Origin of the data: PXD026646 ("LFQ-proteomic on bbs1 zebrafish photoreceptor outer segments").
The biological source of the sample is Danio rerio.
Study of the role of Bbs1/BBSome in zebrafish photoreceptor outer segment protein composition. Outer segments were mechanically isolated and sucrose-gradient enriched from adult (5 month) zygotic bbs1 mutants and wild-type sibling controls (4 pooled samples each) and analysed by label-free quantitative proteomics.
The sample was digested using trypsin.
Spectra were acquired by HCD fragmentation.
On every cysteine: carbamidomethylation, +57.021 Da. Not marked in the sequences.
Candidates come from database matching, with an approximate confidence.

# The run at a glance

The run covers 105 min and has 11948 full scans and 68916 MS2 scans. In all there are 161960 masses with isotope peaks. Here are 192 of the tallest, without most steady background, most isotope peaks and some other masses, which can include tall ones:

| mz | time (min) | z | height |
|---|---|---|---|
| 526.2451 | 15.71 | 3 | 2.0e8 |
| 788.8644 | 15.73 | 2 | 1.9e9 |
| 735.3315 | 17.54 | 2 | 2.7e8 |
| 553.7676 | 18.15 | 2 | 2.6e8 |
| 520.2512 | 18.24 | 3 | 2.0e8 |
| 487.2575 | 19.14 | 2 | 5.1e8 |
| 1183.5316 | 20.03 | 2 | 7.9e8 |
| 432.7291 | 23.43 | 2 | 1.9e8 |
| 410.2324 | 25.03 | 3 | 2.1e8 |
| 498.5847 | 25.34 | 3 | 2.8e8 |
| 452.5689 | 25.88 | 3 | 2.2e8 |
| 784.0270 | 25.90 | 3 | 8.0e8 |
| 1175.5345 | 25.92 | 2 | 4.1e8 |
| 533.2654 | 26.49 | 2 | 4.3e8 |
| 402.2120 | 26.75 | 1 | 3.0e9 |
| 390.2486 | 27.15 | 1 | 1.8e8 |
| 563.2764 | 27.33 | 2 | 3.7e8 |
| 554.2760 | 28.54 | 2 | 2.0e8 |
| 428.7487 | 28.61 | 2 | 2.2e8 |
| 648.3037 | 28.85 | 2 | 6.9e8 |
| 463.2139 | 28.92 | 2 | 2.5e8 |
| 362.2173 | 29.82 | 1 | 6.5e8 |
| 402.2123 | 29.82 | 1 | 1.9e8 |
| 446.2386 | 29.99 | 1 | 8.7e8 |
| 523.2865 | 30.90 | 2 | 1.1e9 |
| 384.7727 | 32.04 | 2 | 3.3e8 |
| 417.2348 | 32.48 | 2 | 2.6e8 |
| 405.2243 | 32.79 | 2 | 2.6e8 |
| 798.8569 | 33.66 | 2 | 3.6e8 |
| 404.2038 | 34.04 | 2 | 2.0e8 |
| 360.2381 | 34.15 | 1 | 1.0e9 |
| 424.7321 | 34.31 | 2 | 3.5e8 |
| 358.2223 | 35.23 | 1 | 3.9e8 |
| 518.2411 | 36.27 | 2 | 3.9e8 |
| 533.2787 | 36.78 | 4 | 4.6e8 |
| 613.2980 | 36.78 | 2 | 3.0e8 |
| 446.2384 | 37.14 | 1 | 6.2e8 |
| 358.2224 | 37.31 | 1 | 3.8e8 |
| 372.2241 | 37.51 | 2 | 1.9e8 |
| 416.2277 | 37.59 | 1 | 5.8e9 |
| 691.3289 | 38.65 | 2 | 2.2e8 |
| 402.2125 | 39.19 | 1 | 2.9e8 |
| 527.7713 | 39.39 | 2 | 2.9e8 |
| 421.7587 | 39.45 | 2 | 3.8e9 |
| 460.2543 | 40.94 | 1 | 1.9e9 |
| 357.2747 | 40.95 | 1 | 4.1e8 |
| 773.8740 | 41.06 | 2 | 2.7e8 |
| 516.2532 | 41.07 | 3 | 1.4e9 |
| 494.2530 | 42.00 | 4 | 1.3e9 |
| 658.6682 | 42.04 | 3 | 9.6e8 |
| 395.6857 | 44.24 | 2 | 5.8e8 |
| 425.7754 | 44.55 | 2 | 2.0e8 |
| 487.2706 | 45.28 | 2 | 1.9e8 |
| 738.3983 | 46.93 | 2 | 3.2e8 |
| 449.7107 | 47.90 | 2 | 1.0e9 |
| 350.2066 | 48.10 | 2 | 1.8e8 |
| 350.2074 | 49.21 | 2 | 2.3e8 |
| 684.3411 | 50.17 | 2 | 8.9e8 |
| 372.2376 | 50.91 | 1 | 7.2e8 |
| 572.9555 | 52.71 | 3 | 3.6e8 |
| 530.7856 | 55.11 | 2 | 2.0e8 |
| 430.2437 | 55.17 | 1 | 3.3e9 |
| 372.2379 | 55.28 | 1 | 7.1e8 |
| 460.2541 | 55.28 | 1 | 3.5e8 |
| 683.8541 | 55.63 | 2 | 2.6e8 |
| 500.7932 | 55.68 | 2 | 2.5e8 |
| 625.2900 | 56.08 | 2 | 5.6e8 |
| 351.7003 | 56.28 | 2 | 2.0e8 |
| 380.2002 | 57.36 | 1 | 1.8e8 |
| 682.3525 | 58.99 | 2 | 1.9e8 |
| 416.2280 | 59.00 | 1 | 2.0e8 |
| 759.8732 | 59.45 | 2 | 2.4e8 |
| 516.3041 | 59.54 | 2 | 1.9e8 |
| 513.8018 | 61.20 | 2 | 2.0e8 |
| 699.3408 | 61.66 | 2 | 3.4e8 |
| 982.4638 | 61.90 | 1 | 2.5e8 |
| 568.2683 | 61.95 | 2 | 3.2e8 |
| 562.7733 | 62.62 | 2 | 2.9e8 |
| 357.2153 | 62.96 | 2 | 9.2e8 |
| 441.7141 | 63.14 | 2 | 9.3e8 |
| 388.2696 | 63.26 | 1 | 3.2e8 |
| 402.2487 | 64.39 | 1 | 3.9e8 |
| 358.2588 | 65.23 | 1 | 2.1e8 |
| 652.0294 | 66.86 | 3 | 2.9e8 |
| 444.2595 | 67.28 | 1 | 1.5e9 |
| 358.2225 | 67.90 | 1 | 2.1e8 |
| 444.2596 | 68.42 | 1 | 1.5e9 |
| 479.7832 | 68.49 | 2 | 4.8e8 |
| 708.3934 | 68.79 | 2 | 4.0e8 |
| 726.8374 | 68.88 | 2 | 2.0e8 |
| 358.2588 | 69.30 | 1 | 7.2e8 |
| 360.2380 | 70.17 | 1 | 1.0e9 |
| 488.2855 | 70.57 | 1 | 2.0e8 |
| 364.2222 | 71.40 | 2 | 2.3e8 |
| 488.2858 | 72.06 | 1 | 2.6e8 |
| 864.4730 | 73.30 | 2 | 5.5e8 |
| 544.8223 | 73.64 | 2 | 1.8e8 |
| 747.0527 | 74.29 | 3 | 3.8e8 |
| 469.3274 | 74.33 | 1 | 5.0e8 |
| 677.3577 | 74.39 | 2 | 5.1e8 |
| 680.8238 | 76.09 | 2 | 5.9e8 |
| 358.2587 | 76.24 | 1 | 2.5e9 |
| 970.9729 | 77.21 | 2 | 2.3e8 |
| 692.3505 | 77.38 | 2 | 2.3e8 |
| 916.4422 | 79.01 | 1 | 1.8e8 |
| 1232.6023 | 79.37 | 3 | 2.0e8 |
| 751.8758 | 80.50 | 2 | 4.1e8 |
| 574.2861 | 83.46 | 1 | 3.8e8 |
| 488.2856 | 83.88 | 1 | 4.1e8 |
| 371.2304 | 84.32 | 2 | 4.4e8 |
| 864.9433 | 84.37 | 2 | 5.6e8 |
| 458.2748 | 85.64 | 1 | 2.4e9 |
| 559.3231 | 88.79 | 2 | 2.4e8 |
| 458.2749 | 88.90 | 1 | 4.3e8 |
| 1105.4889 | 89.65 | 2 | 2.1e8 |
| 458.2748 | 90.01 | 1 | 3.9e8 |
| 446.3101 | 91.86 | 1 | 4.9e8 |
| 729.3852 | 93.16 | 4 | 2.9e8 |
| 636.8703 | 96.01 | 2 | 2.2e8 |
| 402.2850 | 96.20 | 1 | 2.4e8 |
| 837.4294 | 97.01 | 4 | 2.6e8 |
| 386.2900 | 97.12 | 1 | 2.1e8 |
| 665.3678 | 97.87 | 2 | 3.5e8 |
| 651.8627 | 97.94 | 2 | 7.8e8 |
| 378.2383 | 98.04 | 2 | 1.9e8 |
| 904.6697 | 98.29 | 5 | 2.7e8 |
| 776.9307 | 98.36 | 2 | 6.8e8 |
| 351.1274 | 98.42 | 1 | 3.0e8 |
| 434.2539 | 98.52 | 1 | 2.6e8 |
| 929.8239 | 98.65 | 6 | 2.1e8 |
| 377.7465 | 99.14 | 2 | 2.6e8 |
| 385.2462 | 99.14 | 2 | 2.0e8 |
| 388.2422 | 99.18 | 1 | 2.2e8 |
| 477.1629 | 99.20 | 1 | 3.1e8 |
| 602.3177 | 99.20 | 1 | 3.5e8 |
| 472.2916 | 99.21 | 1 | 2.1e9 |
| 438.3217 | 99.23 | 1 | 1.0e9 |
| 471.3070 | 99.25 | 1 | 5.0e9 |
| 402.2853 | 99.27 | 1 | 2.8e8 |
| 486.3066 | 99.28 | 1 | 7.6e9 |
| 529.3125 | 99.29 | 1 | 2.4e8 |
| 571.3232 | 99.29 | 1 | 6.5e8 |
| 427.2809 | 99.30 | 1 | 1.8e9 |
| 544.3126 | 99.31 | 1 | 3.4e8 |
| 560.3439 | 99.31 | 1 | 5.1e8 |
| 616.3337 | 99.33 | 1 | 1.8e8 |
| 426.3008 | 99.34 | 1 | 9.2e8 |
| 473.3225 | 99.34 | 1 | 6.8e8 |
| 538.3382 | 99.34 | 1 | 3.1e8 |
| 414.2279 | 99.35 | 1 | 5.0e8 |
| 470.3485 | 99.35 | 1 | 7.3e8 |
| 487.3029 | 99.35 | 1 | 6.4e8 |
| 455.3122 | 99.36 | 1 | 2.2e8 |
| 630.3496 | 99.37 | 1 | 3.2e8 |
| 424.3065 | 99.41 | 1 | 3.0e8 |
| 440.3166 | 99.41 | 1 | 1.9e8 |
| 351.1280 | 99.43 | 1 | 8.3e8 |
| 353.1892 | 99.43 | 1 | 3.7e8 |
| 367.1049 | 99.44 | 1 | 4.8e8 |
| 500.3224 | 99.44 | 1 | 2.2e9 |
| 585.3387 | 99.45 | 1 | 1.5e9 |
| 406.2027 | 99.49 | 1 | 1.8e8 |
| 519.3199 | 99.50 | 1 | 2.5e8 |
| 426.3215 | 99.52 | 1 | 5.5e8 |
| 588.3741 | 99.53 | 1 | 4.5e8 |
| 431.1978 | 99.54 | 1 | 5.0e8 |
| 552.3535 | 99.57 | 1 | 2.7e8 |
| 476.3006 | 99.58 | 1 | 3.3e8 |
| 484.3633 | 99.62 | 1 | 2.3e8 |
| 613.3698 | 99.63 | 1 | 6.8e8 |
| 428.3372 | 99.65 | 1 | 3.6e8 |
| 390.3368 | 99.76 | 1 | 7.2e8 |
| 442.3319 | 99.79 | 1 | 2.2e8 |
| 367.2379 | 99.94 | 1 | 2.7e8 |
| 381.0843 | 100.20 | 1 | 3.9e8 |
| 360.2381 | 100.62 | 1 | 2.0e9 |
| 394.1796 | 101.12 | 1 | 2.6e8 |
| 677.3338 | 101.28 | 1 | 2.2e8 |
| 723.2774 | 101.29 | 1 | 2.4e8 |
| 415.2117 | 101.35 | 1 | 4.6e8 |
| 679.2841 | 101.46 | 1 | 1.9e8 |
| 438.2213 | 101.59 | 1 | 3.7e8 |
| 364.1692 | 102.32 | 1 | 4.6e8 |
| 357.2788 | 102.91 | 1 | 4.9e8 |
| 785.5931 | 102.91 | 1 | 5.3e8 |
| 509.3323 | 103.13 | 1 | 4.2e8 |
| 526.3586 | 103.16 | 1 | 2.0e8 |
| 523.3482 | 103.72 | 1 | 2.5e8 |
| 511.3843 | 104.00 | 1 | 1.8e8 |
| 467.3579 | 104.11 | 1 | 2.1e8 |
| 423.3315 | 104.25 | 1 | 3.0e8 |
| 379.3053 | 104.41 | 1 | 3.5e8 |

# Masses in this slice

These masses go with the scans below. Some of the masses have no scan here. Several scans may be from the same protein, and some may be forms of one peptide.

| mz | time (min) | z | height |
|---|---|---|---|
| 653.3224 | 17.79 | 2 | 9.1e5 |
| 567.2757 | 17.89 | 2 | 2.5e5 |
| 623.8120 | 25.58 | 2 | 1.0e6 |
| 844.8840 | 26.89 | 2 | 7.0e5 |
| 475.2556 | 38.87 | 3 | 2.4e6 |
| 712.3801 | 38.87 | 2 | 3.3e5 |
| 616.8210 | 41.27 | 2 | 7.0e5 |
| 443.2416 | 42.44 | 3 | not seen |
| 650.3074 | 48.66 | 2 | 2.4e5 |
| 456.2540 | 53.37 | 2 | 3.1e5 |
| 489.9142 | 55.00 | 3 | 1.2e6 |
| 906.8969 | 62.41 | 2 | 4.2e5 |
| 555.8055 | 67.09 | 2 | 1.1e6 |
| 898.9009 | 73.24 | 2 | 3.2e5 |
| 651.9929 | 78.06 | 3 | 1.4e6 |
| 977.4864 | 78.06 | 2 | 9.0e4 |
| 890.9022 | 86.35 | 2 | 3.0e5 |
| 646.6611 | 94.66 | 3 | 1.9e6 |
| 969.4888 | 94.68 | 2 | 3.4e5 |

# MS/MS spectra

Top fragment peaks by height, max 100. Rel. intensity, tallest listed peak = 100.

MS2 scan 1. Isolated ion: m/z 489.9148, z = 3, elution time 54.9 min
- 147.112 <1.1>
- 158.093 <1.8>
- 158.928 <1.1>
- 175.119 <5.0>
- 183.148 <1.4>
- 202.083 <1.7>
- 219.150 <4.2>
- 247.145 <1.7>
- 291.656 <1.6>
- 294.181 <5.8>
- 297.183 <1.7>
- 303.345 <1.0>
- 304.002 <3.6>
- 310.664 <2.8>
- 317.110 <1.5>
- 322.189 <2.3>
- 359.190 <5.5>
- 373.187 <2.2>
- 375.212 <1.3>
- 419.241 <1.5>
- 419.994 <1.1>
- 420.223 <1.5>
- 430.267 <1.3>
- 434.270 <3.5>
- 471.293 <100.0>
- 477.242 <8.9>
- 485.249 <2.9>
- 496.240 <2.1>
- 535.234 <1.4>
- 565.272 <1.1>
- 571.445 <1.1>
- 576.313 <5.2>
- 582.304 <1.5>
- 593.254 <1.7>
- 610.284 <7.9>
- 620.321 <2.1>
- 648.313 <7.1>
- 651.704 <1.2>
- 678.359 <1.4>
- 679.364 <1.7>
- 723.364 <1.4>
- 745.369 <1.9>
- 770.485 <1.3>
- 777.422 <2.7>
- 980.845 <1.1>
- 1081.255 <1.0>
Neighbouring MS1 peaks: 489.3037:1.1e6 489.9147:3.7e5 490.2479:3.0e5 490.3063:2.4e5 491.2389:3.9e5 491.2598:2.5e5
Best candidate: LAHYYPINSDFK
Assignment confidence: confident
Could also be: -
From: Solute carrier family 4 member 4a isoform X3 (slc4a4a, A0AC58JKB9)
Fragment annotation:
  147.112 y1
  294.181 y2
  322.189 b3
  373.187 b6++
  485.249 b4
  496.240 y4
  565.272 y9-NH3++
  593.254 y5-NH3
  610.284 y5
  620.321 a5
  648.313 b5
  723.364 y6
  745.369 b6

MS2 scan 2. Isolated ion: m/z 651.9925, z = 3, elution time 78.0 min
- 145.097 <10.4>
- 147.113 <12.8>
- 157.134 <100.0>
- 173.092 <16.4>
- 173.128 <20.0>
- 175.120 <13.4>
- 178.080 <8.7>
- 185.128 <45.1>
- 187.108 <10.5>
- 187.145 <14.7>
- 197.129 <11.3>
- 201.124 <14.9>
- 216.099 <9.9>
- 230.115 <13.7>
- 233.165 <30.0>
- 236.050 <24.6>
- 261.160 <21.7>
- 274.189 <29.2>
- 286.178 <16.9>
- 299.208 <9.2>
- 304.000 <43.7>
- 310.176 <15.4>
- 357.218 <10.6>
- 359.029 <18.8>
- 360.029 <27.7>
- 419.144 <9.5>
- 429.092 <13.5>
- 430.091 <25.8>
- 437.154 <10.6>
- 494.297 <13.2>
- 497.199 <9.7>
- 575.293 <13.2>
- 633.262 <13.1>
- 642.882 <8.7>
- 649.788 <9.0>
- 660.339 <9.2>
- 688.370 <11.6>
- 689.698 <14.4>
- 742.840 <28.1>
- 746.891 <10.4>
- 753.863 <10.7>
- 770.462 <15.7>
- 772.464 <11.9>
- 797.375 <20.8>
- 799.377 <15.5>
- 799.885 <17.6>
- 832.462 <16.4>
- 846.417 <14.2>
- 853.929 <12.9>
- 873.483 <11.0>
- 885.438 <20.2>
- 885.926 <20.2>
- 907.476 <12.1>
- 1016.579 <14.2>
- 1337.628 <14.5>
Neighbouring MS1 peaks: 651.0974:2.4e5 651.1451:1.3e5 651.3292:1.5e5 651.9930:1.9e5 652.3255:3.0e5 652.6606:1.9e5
Best candidate: AIATLM(+15.99)SDEVFHEIAYK
Assignment confidence: confident
Could also be: -
From: Solute carrier family 4 member 4a isoform X3 (slc4a4a, A0AC58JKB9)
Fragment annotation:
  147.113 y1
  157.134 a2
  185.128 b2
  286.178 internal-IAT
  310.176 y2
  357.218 b4
  494.297 y4
  742.840 y12++
  799.377 y13++
  799.885 y13++ 13C
  885.438 y15++
  907.476 y7
  1337.628 y11

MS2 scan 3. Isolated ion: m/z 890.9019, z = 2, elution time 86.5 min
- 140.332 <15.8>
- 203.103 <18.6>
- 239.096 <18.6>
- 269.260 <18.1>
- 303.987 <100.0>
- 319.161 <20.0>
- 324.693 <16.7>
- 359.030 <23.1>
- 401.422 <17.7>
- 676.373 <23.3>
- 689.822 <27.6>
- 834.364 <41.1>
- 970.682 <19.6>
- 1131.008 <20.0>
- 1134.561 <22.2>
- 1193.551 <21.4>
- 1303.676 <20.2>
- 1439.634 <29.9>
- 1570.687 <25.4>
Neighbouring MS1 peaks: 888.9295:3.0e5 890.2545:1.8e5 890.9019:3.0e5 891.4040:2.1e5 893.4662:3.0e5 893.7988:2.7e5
Best candidate: IPMDMMEQEPFLGDK
Assignment confidence: fairly confident
Could also be: -
From: Solute carrier family 4 member 4a isoform X3 (slc4a4a, A0AC58JKB9)
Fragment annotation:
  319.161 y3
  676.373 y6
  834.364 y14++
  1193.551 y10
  1439.634 y12
  1570.687 y13

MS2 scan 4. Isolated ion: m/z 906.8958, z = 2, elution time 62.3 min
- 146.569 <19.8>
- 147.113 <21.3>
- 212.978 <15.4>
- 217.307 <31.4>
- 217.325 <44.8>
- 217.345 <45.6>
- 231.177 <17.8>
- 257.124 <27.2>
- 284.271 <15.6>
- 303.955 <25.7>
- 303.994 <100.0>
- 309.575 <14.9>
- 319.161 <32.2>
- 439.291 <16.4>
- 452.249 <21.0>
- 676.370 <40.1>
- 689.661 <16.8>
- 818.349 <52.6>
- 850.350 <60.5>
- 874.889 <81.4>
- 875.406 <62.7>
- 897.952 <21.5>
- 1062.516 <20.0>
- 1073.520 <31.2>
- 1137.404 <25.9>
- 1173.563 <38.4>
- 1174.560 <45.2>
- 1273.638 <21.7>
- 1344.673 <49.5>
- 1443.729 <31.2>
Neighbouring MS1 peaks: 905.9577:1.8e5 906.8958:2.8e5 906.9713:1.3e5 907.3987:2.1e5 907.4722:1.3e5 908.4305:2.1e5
Best candidate: IPM(+15.99)DMM(+15.99)EQEPFLGDK
Assignment confidence: tentative
Could also be: IPMDM(+15.99)M(+15.99)EQEPFLGDK [doubtful]; IPM(+15.99)DM(+15.99)MEQEPFLGDK [doubtful]
Positional isomers that this scan does not fully resolve.
From: Solute carrier family 4 member 4a isoform X3 (slc4a4a, A0AC58JKB9)
Fragment annotation (top candidate):
  147.113 y1
  319.161 y3
  676.370 y6
  818.349 y14-CH4SO++
  850.350 y14++
  1062.516 y9
  1137.404 b9

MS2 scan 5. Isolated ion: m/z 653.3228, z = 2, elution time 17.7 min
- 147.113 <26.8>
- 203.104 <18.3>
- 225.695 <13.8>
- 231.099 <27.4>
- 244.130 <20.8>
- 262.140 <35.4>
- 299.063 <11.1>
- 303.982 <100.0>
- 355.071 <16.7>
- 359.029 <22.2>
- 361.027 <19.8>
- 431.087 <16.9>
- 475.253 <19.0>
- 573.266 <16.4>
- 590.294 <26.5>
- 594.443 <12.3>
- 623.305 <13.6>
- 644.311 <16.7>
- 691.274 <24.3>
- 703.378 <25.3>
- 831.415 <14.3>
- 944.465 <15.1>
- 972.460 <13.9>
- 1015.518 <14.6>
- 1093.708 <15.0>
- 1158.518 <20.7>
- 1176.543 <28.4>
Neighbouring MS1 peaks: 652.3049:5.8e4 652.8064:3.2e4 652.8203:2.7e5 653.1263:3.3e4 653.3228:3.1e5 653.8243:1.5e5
Best candidate: KDETVQEAAADK at M+1
Assignment confidence: confident
Could also be: -
From: glutaminase (glsb, A0A8N7TDH1)
Fragment annotation:
  147.113 y1
  244.130 b2
  262.140 y2
  475.253 y5
  644.311 p-NH3++
  831.415 y8
  944.465 a9
  972.460 b9
  1158.518 b11
  1176.543 y11

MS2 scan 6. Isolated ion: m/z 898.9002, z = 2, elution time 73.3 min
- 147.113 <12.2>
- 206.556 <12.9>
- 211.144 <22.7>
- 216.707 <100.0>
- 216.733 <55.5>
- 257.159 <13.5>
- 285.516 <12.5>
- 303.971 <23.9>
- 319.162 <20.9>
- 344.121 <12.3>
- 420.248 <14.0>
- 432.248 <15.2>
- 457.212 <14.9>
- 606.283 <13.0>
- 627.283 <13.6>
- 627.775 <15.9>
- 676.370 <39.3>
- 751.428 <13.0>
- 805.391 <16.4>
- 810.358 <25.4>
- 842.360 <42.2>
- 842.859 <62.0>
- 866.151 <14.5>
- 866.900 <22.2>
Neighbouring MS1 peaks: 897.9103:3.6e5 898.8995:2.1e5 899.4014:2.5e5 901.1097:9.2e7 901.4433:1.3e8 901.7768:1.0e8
Relative to scan 3, the neutral mass is about 16.00 Da heavier. The peaks in common include that scan's y3 and y6. Shifted by that mass, divided by the ion's charge: scan 3's y14++ to 842.360.
Best candidate: IPMDMM(+15.99)EQEPFLGDK
Assignment confidence: leaning
Could also be: IPMDM(+15.99)MEQEPFLGDK [doubtful]
Positional isomers that this scan does not fully resolve.
From: Solute carrier family 4 member 4a isoform X3 (slc4a4a, A0AC58JKB9)
Fragment annotation (top candidate):
  147.113 y1
  211.144 b2
  319.162 y3
  432.248 y4
  457.212 b4
  676.370 y6
  810.358 y14-CH4SO++
  842.360 y14++
  842.859 y14++ 13C
  866.900 p-CH4SO++

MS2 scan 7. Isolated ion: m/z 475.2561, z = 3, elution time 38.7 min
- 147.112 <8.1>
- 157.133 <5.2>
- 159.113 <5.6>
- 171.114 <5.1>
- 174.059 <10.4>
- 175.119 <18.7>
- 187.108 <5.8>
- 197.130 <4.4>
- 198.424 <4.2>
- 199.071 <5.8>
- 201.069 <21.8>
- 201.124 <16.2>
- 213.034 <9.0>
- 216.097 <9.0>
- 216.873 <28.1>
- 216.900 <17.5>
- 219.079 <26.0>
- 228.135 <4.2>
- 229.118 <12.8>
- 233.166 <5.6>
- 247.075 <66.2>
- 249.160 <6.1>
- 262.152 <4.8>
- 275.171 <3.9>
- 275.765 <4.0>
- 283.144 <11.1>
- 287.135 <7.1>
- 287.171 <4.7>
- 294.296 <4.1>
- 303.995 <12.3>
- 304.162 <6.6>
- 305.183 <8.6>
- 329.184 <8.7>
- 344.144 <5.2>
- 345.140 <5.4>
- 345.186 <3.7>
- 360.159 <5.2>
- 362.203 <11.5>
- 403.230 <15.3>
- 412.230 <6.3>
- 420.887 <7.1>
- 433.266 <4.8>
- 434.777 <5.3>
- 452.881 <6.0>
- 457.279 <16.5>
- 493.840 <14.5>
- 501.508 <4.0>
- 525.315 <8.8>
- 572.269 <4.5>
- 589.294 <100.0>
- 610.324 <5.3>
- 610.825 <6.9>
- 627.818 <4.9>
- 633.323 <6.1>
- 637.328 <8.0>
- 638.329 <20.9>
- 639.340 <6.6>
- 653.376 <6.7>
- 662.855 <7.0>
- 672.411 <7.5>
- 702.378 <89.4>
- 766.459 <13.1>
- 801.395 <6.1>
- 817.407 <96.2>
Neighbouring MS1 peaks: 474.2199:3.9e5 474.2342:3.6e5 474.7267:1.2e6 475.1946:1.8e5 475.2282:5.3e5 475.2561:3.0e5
Best candidate: VSQEDVLQLHQK
Assignment confidence: fairly confident
Could also be: -
From: Proteasome subunit beta (psmb5, Q6IQD0)
Fragment annotation:
  147.112 y1
  159.113 a2
  187.108 b2
  275.171 y2
  287.171 a3
  412.230 y3
  433.266 y7++
  525.315 y4
  610.324 y10-H2O++
  610.825 y10-NH3++
  653.376 y5
  662.855 y11++
  766.459 y6
Another precursor seems to contribute: MDIDAVER (2+), giving y1 175.119, b2 247.075, y2 304.162, b3 360.159, y3 403.230, y5 589.294, y6 702.378, y7 817.407

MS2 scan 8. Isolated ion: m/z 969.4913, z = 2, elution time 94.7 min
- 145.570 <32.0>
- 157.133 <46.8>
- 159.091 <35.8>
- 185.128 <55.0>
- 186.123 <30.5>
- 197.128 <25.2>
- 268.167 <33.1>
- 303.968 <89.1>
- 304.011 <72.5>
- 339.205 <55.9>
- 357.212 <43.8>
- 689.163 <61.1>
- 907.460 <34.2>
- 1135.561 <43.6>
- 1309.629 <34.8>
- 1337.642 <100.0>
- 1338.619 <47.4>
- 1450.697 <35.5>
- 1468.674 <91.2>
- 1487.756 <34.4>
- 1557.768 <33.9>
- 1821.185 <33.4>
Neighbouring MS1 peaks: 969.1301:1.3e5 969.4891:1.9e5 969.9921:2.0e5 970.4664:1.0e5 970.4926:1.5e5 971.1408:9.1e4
Against scan 2, the neutral mass is about 15.99 Da lighter. Shared peaks include scan 2's b2, b4, y7 and y11.
Best candidate: AIATLMSDEVFHEIAYK
Assignment confidence: fairly confident
Could also be: -
From: Solute carrier family 4 member 4a isoform X3 (slc4a4a, A0AC58JKB9)
Fragment annotation:
  157.133 a2
  185.128 b2
  339.205 b4-H2O
  357.212 b4
  907.460 y7
  1135.561 y9
  1337.642 y11
  1468.674 y12
  1557.768 b14

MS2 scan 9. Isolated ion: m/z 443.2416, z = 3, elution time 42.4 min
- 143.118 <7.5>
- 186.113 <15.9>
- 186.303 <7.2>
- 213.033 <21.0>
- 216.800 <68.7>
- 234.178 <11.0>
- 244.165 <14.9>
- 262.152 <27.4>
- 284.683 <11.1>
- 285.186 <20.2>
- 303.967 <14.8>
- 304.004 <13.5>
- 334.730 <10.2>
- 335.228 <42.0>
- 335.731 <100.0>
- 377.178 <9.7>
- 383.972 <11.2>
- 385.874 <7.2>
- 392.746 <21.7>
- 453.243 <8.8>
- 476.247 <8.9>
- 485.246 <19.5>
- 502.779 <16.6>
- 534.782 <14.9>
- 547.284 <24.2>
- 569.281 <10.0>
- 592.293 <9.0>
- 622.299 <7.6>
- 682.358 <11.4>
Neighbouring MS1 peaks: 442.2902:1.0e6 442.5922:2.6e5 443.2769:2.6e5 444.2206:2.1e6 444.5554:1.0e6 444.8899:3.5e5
Best candidate: FQHGVIVAVDSR
Assignment confidence: confident
Could also be: -
From: Proteasome subunit beta (psmb5, Q6IQD0)
Fragment annotation:
  262.152 y2
  377.178 y3
  476.247 y4
  547.284 y5
  569.281 b5

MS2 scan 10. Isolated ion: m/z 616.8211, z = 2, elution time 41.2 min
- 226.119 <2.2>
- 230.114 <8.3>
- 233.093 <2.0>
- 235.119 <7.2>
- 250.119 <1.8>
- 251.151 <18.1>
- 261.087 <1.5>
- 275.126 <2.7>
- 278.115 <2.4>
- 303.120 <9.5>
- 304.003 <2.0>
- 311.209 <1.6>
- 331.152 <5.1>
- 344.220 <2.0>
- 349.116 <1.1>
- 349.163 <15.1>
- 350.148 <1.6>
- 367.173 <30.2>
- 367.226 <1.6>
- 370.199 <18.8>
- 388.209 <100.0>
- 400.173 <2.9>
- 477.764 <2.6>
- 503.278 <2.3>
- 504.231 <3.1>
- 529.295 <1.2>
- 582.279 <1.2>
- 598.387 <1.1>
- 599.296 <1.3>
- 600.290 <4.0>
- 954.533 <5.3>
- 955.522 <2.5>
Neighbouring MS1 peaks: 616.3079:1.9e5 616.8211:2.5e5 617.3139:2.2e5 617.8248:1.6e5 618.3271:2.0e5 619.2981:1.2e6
Best candidate: YNPTINPVADK at M+1
Assignment confidence: doubtful
Could also be: -
From: glutaminase (glsb, A0A8N7TDH1), if the peptide is right
Fragment annotation:
  250.119 a2
  261.087 b2-NH3
  278.115 b2
  370.199 y7-NH3++
  477.764 y9++
  529.295 y5
  954.533 y9

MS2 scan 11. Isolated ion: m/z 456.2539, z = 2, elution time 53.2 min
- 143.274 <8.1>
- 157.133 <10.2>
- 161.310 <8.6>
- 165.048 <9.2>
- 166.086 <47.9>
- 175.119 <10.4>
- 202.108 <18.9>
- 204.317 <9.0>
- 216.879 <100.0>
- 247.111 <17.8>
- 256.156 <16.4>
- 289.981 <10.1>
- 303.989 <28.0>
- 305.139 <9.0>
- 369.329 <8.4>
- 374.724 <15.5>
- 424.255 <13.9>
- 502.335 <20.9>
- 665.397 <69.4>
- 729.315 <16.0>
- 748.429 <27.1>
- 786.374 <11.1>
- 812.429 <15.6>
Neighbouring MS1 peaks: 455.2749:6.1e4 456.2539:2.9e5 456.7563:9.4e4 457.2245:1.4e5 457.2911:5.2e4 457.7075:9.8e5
Best candidate: VM(+15.99)YTLLR
Assignment confidence: confident
Could also be: -
From: Solute carrier family 4 member 4a isoform X3 (slc4a4a, A0AC58JKB9)
Fragment annotation:
  175.119 y1
  247.111 b2
  424.255 p-CH4SO++
  502.335 y4
  665.397 y5
  812.429 y6

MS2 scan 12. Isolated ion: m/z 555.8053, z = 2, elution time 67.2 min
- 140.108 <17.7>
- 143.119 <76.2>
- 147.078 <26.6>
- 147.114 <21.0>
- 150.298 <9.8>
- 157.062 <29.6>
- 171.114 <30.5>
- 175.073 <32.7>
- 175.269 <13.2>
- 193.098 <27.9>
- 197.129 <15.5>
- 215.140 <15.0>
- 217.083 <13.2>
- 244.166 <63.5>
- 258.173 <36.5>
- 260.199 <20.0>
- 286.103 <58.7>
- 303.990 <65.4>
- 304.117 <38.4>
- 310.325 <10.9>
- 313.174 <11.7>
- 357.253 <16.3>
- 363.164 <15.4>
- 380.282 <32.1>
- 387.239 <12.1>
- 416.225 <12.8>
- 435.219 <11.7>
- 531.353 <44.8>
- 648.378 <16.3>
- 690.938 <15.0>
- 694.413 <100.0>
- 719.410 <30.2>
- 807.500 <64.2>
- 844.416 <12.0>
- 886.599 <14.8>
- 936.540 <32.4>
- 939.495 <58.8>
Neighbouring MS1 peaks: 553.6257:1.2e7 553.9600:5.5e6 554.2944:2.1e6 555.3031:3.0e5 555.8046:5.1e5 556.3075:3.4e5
Best candidate: SSELYSALIK
Assignment confidence: confident
Could also be: -
From: CAAX prenyl protease (zmpste24, Q802Z1)
Fragment annotation:
  147.078 a2
  147.114 y1
  157.062 b2-H2O
  175.073 b2
  217.083 internal-SE
  260.199 y2
  286.103 b3-H2O
  304.117 b3
  531.353 y5
  694.413 y6
  807.500 y7
  936.540 y8

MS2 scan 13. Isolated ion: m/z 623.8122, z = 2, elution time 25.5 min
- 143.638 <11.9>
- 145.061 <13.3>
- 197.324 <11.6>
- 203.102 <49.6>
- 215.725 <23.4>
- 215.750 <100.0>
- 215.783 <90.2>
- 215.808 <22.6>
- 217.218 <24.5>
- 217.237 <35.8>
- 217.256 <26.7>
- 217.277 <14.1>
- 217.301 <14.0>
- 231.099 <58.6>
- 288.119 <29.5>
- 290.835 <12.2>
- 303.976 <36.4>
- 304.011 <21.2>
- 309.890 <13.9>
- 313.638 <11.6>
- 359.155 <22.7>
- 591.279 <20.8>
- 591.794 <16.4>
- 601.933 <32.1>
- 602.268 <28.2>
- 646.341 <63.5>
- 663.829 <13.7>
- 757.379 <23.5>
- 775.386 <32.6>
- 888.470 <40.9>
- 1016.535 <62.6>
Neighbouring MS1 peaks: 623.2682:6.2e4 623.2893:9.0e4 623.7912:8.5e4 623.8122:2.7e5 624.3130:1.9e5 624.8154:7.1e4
Best candidate: TEGAIEPTETAK
Assignment confidence: fairly confident
Could also be: -
From: glutaminase (glsb, A0A8N7TDH1)
Fragment annotation:
  203.102 a2
  231.099 b2
  288.119 b3
  359.155 b4
  646.341 y6
  757.379 y7-H2O
  775.386 y7
  888.470 y8
  1016.535 y10

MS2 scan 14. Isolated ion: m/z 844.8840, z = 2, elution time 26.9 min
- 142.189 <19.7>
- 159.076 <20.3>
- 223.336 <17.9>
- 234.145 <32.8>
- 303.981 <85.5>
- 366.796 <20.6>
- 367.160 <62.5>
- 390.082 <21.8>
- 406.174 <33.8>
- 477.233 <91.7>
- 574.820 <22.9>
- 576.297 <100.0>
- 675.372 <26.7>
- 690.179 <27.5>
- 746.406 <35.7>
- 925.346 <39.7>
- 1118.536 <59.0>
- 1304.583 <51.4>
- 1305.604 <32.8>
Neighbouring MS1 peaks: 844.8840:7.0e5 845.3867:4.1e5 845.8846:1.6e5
Best candidate: EPGTGEENEAVVNESK
Assignment confidence: fairly confident
Could also be: -
From: CAAX prenyl protease (zmpste24, Q802Z1)
Fragment annotation:
  159.076 internal-GT
  234.145 y2
  367.160 b4-H2O
  477.233 y4
  576.297 y5
  675.372 y6
  746.406 y7
  925.346 b9-H2O
  1118.536 y10
  1304.583 y12

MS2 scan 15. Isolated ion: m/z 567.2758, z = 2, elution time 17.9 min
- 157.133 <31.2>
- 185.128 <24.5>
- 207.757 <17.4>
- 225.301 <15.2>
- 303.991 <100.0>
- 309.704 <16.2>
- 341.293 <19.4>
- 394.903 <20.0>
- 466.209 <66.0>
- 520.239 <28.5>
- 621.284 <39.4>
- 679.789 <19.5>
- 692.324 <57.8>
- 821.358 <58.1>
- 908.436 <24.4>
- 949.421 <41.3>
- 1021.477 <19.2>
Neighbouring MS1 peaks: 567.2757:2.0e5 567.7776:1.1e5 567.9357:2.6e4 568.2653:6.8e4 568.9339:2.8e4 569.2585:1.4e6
Best candidate: LAQEATETDR
Assignment confidence: confident
Could also be: -
From: Supervillin a isoform X1 (svila, A0AC58GUL4)
Fragment annotation:
  157.133 a2
  185.128 b2
  466.209 y8-H2O++
  520.239 y4
  621.284 y5
  692.324 y6
  821.358 y7
  949.421 y8

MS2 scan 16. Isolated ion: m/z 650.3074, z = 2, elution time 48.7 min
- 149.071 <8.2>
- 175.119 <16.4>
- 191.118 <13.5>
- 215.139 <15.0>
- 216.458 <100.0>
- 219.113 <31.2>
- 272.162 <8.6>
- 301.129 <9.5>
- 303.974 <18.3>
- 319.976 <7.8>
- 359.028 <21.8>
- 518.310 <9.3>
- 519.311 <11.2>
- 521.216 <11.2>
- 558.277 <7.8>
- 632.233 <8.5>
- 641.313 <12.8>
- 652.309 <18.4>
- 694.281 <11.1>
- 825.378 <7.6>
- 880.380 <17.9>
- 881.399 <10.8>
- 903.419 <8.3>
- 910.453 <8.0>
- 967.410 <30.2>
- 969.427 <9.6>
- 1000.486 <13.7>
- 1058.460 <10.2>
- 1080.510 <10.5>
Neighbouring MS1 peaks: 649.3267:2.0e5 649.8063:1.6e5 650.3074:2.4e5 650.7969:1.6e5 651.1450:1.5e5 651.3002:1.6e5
Best candidate: FALSSVDM(+15.99)EQR at M+1
Assignment confidence: confident
Could also be: -
From: glutaminase (glsb, A0A8N7TDH1)
Fragment annotation:
  175.119 y1
  191.118 a2
  219.113 b2
  272.162 internal-ALS
  694.281 y5
  880.380 y7
  903.419 y8-CH4SO
  967.410 y8
  1080.510 y9

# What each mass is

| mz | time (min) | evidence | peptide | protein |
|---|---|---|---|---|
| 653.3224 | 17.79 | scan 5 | KDETVQEAAADK at M+1 | glsb |
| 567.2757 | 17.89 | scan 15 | LAQEATETDR | svila |
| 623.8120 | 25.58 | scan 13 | TEGAIEPTETAK | glsb |
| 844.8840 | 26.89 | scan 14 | EPGTGEENEAVVNESK | zmpste24 |
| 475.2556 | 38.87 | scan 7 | VSQEDVLQLHQK | psmb5 |
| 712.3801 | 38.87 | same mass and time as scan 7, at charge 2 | VSQEDVLQLHQK | psmb5 |
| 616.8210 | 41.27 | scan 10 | YNPTINPVADK at M+1 (only a guess) | glsb, if the peptide is right |
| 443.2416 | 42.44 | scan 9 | FQHGVIVAVDSR | psmb5 |
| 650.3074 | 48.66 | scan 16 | FALSSVDM(+15.99)EQR at M+1 | glsb |
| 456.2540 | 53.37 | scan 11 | VM(+15.99)YTLLR | slc4a4a |
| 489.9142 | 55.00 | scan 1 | LAHYYPINSDFK | slc4a4a |
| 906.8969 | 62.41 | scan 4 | IPM(+15.99)DMM(+15.99)EQEPFLGDK (site uncertain) | slc4a4a |
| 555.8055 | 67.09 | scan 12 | SSELYSALIK | zmpste24 |
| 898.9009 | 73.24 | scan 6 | IPMDMM(+15.99)EQEPFLGDK (site uncertain) | slc4a4a |
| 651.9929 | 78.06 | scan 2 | AIATLM(+15.99)SDEVFHEIAYK | slc4a4a |
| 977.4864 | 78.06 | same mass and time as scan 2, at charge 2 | AIATLM(+15.99)SDEVFHEIAYK | slc4a4a |
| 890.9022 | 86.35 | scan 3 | IPMDMMEQEPFLGDK | slc4a4a |
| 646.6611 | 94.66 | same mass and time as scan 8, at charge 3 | AIATLMSDEVFHEIAYK | slc4a4a |
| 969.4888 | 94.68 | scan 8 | AIATLMSDEVFHEIAYK | slc4a4a |

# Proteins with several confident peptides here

- Scans 1, 2, 3, 4, 6, 8 and 11: 4 peptides of Solute carrier family 4 member 4a isoform X3 (slc4a4a, A0AC58JKB9). These scans cover residues 240-246, 414-430, 678-689 and 1118-1132 of its 1149 residues.
- Scans 5, 13 and 16: 3 peptides of glutaminase (glsb, A0A8N7TDH1). These scans cover residues 72-95 and 538-548 of its 635 residues. Scan 10 may belong here too.
- Scans 7 and 9: 2 peptides of Proteasome subunit beta (psmb5, Q6IQD0). These scans cover residues 73-84 and 252-263 of its 269 residues.
- Scans 12 and 14: 2 peptides of CAAX prenyl protease (zmpste24, Q802Z1). These scans cover residues 292-307 and 421-430 of its 468 residues.